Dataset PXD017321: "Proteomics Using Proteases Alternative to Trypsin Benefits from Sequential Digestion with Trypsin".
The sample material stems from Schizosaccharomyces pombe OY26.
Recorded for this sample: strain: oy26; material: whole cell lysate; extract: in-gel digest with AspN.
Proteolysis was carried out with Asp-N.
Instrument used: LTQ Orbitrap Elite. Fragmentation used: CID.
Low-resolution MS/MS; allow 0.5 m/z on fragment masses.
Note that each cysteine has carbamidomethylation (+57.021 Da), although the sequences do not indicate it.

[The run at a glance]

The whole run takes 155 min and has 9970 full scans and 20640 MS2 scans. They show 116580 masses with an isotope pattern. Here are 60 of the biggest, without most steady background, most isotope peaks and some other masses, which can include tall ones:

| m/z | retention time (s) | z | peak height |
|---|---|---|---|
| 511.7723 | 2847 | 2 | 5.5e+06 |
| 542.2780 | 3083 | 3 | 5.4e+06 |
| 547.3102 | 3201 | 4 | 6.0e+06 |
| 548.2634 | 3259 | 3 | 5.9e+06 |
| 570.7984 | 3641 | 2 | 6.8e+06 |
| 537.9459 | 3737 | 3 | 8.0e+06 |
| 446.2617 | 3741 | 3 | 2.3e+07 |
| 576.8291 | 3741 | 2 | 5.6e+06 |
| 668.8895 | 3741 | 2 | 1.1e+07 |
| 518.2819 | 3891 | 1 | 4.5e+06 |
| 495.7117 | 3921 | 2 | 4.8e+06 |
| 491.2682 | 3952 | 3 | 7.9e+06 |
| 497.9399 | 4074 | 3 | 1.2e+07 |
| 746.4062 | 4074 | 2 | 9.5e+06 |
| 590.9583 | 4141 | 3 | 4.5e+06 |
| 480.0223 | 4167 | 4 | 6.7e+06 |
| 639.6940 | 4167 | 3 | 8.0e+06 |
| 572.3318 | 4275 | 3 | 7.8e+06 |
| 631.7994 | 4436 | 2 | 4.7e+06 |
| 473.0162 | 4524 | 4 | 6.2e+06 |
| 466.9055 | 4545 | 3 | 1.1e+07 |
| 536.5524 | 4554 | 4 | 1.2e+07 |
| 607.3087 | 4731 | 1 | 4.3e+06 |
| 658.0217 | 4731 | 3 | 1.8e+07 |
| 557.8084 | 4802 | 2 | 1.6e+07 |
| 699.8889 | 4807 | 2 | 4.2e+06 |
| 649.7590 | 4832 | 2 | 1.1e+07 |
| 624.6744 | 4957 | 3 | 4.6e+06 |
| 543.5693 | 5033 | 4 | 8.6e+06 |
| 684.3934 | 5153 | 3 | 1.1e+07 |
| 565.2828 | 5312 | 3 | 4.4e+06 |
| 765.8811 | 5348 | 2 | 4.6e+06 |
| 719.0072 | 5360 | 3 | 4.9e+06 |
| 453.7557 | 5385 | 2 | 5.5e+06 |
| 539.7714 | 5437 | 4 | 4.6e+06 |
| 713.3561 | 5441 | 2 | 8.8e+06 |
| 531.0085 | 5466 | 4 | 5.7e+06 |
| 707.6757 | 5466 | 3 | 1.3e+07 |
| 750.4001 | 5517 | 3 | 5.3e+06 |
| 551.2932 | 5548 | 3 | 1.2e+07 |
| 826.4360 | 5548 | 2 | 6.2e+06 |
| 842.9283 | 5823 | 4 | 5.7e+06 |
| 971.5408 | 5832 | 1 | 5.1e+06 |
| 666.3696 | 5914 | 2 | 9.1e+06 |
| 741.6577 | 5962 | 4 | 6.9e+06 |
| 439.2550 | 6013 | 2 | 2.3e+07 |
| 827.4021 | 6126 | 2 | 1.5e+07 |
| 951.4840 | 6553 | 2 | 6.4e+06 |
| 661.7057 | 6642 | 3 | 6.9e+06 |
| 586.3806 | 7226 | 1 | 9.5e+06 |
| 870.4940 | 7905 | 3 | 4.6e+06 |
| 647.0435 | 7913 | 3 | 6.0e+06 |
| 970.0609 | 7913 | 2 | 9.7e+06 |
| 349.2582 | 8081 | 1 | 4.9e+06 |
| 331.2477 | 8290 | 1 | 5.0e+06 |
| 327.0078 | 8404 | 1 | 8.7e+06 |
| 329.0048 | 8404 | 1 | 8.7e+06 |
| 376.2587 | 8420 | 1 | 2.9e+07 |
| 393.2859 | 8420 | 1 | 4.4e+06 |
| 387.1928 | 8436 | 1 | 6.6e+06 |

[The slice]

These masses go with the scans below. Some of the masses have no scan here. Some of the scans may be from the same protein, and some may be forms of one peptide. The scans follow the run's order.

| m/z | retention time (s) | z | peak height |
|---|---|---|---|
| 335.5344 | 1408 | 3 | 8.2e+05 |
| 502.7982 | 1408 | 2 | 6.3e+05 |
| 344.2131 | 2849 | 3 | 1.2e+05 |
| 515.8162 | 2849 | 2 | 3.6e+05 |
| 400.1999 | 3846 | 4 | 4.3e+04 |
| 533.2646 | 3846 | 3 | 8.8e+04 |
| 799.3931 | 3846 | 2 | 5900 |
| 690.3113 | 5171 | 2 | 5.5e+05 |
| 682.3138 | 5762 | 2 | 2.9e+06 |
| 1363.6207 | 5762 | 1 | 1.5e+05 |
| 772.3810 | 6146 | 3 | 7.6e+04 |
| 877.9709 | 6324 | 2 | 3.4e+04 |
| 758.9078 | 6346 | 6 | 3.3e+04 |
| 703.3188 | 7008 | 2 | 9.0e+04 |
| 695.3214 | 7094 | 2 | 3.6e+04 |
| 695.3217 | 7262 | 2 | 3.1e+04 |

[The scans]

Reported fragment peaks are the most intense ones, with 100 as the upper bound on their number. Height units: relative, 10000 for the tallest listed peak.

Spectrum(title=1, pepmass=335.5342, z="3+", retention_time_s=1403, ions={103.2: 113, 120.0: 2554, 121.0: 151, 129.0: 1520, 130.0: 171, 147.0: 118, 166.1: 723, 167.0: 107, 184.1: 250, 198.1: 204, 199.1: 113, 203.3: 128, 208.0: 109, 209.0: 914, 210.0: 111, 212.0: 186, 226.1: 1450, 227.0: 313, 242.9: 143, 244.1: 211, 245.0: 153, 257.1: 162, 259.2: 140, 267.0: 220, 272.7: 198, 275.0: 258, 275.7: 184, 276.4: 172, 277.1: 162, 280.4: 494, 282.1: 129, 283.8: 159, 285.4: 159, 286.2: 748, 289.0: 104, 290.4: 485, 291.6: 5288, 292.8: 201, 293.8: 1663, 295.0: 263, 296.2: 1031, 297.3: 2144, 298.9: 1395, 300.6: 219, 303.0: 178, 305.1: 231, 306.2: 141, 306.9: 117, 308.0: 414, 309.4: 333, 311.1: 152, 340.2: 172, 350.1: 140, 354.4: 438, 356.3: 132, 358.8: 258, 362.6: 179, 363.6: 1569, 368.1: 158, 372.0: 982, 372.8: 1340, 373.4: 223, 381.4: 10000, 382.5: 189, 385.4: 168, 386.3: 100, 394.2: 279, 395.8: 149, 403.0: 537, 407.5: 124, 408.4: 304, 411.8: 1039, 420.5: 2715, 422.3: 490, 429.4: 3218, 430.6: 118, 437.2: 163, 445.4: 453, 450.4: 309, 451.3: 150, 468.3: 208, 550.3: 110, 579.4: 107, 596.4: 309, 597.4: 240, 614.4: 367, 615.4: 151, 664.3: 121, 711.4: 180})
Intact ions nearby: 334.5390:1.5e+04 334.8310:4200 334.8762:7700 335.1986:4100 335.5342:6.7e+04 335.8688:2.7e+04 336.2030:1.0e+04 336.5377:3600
Candidates, best first:
1. DKPNKKKF (very high)
Fragment annotation: immonium F 120.0; y1 166.1; b2-18 226.1; b2 244.1; y7^3 297.3; y6^2 381.4; b7^2 420.5; y3 422.3; y7^2 445.4

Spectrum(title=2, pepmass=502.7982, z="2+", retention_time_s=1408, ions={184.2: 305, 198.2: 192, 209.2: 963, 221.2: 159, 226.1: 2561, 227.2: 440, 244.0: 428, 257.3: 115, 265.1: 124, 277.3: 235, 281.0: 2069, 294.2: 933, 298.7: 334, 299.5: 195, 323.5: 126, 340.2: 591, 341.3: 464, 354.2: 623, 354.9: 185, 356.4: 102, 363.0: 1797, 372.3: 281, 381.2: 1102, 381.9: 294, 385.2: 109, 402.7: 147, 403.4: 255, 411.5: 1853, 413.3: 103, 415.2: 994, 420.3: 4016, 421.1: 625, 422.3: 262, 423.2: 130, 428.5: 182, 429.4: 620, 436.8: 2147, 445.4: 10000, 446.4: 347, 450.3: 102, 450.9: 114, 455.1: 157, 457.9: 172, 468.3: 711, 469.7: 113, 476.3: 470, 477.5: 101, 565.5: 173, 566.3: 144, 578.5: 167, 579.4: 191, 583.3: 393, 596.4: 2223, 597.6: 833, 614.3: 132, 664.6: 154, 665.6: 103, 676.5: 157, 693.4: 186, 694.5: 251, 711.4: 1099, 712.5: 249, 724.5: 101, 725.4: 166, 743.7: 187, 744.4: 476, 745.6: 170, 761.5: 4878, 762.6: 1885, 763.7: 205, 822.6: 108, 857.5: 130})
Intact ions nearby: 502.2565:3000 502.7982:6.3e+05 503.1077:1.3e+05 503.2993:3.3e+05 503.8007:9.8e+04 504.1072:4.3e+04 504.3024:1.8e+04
The same neutral mass as scan 1, at another charge and at about the same time. Shared peaks include that scan's b2, b7^2, y6^2 and y7^2.
Candidates, best first:
1. DKPNKKKF (very high)
Fragment annotation: b2-18 226.1; b2 244.0; y2-17 277.3; y2 294.2; y6^2 381.2; b7^2 420.3; y7^2 445.4; b5 583.3; b6-17 694.5; b6 711.4; b6 M+1 712.5; y6-17 744.4; y6-17 M+1 745.6; y6 761.5; y6 M+1 762.6

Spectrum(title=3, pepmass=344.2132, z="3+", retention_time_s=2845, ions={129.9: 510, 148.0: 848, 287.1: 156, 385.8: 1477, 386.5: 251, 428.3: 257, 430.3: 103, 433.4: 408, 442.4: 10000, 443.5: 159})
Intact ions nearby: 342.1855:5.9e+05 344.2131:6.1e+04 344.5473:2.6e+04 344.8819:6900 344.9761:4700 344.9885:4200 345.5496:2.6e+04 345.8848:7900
Candidates, best first:
1. TKRVLTALE (very high)
Fragment annotation: y1 148.0; b7^2 385.8; b8^2 442.4

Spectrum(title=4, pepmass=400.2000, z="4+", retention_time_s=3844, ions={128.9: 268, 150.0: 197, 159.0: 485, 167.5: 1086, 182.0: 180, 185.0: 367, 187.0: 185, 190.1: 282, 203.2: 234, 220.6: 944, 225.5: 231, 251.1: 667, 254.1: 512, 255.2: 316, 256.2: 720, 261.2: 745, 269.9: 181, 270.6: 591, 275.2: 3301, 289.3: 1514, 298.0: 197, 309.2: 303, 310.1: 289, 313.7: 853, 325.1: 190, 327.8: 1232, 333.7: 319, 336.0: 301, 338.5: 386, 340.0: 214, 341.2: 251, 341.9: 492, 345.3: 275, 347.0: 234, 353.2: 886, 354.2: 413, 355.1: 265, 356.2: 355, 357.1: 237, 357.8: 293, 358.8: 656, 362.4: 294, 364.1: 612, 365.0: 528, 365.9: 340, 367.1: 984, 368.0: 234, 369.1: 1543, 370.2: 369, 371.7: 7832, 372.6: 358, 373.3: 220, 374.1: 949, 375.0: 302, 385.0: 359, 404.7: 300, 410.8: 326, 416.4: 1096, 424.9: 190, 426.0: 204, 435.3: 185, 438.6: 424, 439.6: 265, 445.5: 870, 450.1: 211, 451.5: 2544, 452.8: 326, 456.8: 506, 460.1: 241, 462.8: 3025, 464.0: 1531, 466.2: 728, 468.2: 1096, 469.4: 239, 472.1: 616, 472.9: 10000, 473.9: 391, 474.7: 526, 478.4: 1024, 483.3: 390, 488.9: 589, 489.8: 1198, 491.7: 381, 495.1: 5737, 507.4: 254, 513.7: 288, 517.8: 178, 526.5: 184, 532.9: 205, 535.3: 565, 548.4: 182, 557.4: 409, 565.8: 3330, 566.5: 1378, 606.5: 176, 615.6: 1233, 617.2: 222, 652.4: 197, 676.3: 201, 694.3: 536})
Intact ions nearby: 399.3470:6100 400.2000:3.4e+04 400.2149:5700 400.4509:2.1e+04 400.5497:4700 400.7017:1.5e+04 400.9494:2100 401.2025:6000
Candidates, best first:
1. DPRVWIHEGEKTM (very high)
Fragment annotation: y2 251.1; b5^2 327.8; b3 369.1; b3 M+1 370.2; y7^2 416.4; y11^3 462.8; b4 468.2; b4 M+1 469.4; y8^2 472.9; y12^3 495.1; y9^2 565.8; y10^2 615.6; y6 694.3

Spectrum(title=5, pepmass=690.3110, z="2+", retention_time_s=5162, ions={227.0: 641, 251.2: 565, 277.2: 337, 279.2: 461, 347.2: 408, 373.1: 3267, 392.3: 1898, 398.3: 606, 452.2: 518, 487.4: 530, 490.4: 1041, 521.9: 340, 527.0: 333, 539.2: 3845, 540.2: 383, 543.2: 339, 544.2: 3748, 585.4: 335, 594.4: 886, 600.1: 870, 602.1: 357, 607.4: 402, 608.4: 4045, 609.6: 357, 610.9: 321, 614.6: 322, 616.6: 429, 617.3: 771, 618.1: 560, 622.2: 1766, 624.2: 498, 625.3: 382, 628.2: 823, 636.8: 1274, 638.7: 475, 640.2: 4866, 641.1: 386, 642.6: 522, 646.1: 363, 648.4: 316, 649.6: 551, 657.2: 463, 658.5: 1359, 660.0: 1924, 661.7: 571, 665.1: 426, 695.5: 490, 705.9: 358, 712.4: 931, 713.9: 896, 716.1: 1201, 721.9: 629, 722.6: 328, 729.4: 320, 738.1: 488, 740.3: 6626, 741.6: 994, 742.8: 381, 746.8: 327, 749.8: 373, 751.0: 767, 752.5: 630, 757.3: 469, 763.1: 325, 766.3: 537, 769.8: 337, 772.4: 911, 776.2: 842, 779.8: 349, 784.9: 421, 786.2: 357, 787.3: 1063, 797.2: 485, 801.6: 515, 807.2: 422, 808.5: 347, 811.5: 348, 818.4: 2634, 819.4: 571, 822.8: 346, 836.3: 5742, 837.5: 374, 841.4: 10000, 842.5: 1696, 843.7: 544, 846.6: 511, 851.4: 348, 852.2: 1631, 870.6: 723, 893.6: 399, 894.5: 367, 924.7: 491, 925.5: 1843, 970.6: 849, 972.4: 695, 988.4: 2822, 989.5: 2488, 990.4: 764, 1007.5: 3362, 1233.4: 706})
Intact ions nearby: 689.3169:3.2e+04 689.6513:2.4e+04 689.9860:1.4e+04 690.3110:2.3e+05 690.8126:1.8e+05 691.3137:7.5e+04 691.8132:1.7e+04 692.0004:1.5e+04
Candidates, best first:
1. DYLM(ox)TPVGNPEGA (very high)
Fragment annotation: b2 279.2; y4 373.1; b3 392.3; b4 539.2; b4 M+1 540.2; y6 544.2; b5-18 622.2; b5 640.2; b5 M+1 641.1; y8 740.3; b7-18 818.4; b7-18 M+1 819.4; b7 836.3; b7 M+1 837.5; y9 841.4; y9 M+1 842.5; y10 988.4; b9 1007.5; b11 1233.4

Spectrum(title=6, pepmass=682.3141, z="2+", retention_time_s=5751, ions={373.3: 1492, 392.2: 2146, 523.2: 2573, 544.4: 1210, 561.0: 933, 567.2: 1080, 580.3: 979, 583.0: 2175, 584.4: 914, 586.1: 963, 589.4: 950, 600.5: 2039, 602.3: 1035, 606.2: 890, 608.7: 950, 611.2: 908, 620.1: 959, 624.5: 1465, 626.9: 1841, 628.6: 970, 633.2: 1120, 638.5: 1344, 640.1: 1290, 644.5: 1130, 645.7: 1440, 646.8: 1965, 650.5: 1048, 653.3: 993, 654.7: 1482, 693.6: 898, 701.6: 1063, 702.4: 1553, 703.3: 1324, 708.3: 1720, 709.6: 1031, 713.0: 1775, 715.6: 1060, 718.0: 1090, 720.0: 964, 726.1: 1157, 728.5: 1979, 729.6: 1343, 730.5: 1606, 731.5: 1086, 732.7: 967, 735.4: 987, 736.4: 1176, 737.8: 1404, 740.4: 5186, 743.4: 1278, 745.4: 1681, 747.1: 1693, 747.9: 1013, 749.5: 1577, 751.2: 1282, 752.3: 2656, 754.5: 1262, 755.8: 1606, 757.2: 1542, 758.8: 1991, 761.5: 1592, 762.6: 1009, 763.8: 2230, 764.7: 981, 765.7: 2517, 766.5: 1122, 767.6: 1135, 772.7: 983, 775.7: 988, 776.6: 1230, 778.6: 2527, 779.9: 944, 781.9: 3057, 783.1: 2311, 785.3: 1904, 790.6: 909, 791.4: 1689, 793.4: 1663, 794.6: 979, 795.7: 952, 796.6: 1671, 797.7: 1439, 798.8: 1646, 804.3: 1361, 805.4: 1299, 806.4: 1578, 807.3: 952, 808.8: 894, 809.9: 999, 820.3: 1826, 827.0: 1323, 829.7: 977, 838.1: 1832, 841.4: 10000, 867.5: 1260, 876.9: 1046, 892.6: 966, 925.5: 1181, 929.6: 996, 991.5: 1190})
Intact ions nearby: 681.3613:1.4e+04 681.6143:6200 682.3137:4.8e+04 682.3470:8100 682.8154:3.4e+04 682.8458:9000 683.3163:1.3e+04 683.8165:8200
Against scan 5, this peptide measures about 15.99 Da lighter. The peaks in common include that scan's b3, y8 and y9. Moved by the same mass: that scan's b4 to 523.2, b9 to 991.5.
Candidates, best first:
1. DYLMTPVGNPEGA (very high)
Fragment annotation: b3 392.2; b4 523.2; b5-18 606.2; y8 740.4; y9 841.4; b9 991.5

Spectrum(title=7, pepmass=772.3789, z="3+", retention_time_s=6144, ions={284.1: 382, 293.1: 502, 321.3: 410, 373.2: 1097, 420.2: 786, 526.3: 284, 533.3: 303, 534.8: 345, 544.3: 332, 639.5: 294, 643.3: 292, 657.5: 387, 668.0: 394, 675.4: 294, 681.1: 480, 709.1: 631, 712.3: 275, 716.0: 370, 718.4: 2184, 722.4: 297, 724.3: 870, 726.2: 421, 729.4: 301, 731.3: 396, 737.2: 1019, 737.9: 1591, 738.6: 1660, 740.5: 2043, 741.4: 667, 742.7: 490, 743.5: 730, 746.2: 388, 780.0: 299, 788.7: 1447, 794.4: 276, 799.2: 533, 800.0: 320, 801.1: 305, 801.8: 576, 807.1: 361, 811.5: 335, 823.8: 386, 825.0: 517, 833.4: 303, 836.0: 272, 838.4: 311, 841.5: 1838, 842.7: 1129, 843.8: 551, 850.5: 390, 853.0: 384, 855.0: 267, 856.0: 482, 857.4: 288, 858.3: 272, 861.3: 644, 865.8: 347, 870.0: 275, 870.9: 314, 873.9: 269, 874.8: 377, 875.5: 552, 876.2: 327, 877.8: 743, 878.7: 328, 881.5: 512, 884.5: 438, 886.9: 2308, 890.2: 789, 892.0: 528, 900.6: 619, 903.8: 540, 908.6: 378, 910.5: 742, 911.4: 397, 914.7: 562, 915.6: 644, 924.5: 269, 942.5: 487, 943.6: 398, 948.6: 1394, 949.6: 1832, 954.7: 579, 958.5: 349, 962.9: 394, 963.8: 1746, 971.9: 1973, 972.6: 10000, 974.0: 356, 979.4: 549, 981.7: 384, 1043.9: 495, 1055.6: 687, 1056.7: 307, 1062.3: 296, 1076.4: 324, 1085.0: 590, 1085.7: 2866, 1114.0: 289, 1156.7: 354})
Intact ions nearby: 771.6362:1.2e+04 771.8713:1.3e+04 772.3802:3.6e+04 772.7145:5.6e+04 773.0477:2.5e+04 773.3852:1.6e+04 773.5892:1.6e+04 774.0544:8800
Against scan 5, the neutral mass is about 935.51 Da heavier. Shared peaks include scan 5's y4, y6, y8 and y9.
Candidates, best first:
1. (ac)-DYVLKYKDYLMTPVGNPEGA (high)
Fragment annotation: b2 321.3; y4 373.2; b3 420.2; b4 533.3; y6 544.3; y8-18 722.4; y8 740.5; y8 M+1 741.4; b12^2 788.7; y9 841.5; y9 M+1 842.7; b14^2 886.9; y17^2 948.6; b16^2 971.9; y10 972.6; y11 1085.7

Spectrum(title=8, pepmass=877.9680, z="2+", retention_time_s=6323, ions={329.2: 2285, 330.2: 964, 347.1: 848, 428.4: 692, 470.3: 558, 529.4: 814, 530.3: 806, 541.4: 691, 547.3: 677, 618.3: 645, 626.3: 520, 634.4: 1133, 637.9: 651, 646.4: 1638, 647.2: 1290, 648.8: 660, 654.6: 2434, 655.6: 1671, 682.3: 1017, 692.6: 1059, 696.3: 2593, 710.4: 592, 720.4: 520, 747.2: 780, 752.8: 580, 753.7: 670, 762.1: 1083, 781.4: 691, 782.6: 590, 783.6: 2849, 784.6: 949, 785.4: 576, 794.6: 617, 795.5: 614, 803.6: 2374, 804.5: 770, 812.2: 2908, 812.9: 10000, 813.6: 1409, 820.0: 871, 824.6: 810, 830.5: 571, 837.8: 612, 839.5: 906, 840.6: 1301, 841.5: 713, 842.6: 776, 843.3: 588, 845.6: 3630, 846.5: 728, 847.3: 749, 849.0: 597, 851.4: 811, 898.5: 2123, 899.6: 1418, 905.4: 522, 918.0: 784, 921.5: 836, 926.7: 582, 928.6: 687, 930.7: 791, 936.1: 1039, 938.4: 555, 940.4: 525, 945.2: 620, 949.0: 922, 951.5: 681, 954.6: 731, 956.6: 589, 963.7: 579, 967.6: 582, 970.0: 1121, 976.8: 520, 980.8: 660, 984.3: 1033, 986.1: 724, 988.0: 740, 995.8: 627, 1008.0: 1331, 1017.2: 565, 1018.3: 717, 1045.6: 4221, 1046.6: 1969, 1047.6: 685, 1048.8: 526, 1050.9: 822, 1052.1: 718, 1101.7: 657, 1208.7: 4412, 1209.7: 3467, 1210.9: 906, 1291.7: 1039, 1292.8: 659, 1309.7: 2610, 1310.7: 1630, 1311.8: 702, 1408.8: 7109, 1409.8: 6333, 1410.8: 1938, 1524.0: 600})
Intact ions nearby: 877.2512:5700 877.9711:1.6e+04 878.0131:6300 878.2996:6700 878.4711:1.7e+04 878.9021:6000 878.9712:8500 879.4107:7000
Candidates, best first:
1. RVLTALEDFYTVNTL (very high)
Fragment annotation: y3-18 329.2; y3 347.1; y4-18 428.4; b4 470.3; y5-18 529.4; b5 541.4; y5 547.3; b6 654.6; y6 710.4; b13^2 762.1; b7 783.6; b7 M+1 784.6; b14^2 812.9; y7-18 839.5; b8 898.5; b8 M+1 899.6; y8-18 954.6; b9 1045.6; b9 M+1 1046.6; y9 1101.7; b10 1208.7; b10 M+1 1209.7; b11-18 1291.7; b11 1309.7; b11 M+1 1310.7; b12 1408.8; b12 M+1 1409.8

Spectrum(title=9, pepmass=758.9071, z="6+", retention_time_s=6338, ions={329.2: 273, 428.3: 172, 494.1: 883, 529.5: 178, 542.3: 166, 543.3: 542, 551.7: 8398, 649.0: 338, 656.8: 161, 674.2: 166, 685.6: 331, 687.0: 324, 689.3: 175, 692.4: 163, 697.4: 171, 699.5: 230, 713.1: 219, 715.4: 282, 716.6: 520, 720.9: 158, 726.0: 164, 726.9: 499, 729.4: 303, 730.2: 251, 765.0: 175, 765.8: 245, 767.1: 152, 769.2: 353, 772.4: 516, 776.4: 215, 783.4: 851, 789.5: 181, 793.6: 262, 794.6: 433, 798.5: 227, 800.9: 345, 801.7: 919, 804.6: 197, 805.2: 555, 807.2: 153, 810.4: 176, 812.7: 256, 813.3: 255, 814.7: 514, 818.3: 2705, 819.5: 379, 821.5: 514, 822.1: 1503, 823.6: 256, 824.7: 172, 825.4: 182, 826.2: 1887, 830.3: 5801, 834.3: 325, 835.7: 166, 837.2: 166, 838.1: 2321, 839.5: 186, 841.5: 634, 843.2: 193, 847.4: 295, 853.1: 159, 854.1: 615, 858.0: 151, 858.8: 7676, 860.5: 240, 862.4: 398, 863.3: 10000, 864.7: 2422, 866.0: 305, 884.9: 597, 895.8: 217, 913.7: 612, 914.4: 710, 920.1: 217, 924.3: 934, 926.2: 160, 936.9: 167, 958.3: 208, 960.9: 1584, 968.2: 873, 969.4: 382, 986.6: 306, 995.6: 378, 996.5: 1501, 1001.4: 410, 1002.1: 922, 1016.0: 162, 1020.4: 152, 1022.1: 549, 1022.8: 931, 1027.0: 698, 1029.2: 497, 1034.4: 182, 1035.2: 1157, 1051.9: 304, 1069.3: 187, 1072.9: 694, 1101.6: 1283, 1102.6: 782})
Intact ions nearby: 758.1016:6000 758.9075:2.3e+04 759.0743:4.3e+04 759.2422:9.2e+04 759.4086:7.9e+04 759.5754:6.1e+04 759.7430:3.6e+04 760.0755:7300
Candidates, best first:
1. DKPNKKKFDPRVWIHEGEKTMTKRVLTALEDFYTVNTL (low)
Fragment annotation: y3-18 329.2; b8^2 494.1; b9^2 551.7; b7-18 821.5; b8 986.6; y9 or b9 1101.6

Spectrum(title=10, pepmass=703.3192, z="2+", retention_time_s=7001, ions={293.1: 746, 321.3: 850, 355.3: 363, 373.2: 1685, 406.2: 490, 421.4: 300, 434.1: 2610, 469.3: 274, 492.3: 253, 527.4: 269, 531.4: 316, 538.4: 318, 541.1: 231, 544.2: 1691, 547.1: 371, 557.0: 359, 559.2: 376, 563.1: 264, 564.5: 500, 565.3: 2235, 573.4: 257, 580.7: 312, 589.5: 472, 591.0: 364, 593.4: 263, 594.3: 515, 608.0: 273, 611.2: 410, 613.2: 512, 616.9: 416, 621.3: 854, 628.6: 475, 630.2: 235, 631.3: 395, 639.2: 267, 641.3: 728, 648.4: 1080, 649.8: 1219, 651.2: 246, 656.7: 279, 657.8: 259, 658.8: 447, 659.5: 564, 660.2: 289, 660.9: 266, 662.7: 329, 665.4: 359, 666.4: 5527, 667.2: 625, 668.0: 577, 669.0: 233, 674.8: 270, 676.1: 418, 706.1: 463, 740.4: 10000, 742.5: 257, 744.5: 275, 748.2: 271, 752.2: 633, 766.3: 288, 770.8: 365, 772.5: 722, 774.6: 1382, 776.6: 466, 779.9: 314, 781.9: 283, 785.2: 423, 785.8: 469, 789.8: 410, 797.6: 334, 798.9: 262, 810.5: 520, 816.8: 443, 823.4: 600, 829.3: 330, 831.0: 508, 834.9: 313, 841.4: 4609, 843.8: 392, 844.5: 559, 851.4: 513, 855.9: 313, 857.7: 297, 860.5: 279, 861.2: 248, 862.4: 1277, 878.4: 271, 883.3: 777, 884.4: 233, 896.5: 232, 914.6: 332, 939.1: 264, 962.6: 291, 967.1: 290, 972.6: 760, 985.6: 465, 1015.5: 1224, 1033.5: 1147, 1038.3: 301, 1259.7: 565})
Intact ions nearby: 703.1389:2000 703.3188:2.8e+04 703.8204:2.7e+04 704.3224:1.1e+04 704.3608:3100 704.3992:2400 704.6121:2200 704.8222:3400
Relative to scan 6, this peptide measures about 42.01 Da heavier. Shared peaks include that scan's y8 and y9. Shifted by that mass: that scan's b3 to 434.1, b4 to 565.3, b9 to 1033.5.
Candidates, best first:
1. (ac)-DYLMTPVGNPEGA (high)
Fragment annotation: a2 293.1; b2 321.3; y4 373.2; a3 406.2; b3 434.1; y6 544.2; b4 565.3; b5-18 648.4; b5 666.4; b5 M+1 667.2; y8 740.4; y9-18 823.4; y9 841.4; b7-18 844.5; b7 862.4; b9-18 1015.5; b9 1033.5

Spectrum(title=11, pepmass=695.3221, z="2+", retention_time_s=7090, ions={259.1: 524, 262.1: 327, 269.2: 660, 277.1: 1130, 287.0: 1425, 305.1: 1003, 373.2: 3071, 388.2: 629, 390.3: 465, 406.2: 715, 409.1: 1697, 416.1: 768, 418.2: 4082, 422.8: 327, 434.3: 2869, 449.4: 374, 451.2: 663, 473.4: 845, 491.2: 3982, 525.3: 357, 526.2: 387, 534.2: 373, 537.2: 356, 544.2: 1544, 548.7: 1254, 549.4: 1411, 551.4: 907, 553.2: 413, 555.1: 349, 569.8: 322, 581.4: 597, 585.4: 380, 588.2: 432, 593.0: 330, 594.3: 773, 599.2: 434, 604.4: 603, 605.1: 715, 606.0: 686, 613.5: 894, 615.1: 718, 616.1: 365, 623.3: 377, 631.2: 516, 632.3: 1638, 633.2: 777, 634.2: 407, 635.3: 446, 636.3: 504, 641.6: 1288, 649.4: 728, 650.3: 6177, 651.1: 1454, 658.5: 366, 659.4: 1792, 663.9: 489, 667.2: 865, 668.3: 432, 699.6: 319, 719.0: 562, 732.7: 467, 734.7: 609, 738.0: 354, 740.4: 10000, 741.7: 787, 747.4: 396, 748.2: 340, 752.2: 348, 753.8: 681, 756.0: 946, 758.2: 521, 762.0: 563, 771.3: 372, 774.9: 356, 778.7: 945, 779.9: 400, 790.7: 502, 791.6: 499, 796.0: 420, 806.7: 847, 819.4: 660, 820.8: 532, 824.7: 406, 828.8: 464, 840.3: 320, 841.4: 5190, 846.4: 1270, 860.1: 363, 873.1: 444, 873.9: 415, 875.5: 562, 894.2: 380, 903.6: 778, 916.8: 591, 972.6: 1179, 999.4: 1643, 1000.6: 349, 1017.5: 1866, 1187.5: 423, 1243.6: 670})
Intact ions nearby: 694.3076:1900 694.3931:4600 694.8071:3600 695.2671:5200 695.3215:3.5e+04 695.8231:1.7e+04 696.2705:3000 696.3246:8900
Relative to scan 6, the neutral mass is about 26.02 Da heavier. Recurring here: scan 6's y8 and y9. Moved by the same mass: that scan's b3 to 418.2, b4 to 549.4, b9 to 1017.5.
Candidates, best first:
1. (+26)-DYLMTPVGNPEGA (high)
Fragment annotation: a2 277.1; b2-18 287.0; b2 305.1; y4 373.2; b3 418.2; y6 544.2; b4 549.4; b5-18 632.3; b5-18 M+1 633.2; b5 650.3; b5 M+1 651.1; y8 740.4; b6 747.4; y9 841.4; b7 846.4; y10 972.6; b9-18 999.4; b9-18 M+1 1000.6; b9 1017.5; b11 1243.6

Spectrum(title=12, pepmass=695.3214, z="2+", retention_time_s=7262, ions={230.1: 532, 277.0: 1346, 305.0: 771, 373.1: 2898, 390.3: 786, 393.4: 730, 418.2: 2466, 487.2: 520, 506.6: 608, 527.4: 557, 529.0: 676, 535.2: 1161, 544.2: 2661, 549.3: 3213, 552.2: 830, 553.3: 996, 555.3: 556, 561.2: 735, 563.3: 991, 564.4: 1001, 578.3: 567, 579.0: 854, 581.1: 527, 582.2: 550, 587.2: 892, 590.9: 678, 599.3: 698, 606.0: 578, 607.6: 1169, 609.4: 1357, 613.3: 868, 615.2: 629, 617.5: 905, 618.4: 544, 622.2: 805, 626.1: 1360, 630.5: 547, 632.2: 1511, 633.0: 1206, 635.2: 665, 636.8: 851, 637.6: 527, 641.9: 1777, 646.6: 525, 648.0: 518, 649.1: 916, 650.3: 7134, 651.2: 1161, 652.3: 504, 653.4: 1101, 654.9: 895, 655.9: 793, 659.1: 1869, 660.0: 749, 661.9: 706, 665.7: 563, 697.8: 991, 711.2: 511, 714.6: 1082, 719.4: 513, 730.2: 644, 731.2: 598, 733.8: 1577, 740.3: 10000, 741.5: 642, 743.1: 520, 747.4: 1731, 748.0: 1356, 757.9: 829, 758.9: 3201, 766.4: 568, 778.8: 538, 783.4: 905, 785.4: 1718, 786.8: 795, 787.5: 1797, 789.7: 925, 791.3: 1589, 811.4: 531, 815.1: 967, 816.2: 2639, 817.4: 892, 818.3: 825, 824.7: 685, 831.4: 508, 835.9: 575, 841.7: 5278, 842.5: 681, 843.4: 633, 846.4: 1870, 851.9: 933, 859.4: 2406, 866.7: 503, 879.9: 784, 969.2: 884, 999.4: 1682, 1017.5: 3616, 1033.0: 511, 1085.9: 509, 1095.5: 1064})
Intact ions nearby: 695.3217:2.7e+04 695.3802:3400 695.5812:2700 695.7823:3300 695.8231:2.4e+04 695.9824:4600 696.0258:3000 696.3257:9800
Same precursor as scan 11, but 3 min later. Shared peaks include scan 11's b5, b6, b7, b9, y4, y6, y8 and y9.
Candidates, best first:
1. (+26)-DYLMTPVGNPEGA (high)
Fragment annotation: y4 373.1; a3 390.3; b3 418.2; y5 487.2; y6 544.2; b4 549.3; a5 622.2; b5-18 632.2; b5 650.3; b5 M+1 651.2; y8 740.3; y8 M+1 741.5; b6 747.4; y9 841.7; y9 M+1 842.5; b7 846.4; b9-18 999.4; b9 1017.5

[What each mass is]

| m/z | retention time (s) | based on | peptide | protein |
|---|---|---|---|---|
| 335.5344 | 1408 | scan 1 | DKPNKKKF | fba1 |
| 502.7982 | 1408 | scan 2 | DKPNKKKF | fba1 |
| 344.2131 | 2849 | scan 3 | TKRVLTALE | fba1 |
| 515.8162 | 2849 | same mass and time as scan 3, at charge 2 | TKRVLTALE | fba1 |
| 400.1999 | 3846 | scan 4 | DPRVWIHEGEKTM | fba1 |
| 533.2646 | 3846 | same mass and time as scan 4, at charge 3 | DPRVWIHEGEKTM | fba1 |
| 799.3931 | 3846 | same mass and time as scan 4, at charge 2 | DPRVWIHEGEKTM | fba1 |
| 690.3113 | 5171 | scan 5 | DYLM(ox)TPVGNPEGA | fba1 |
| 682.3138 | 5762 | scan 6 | DYLMTPVGNPEGA | fba1 |
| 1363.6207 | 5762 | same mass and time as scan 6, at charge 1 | DYLMTPVGNPEGA | fba1 |
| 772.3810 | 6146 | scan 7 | (ac)-DYVLKYKDYLMTPVGNPEGA | fba1 |
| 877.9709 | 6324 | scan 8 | RVLTALEDFYTVNTL | fba1 |
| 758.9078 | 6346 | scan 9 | DKPNKKKFDPRVWIHEGEKTMTKRVLTALEDFYTVNTL (uncertain) | fba1, if the peptide is right |
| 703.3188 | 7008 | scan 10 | (ac)-DYLMTPVGNPEGA | fba1 |
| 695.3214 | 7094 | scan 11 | (+26)-DYLMTPVGNPEGA | fba1 |
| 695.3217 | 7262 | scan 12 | (+26)-DYLMTPVGNPEGA | fba1 |

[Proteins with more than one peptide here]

- Scans 1, 2, 3, 4, 5, 6, 7, 8, 10, 11 and 12: 6 peptides of Fructose-bisphosphate aldolase (fba1, P36580). These scans cover residues 301-358 of its 358 residues. Scan 9 may belong here too.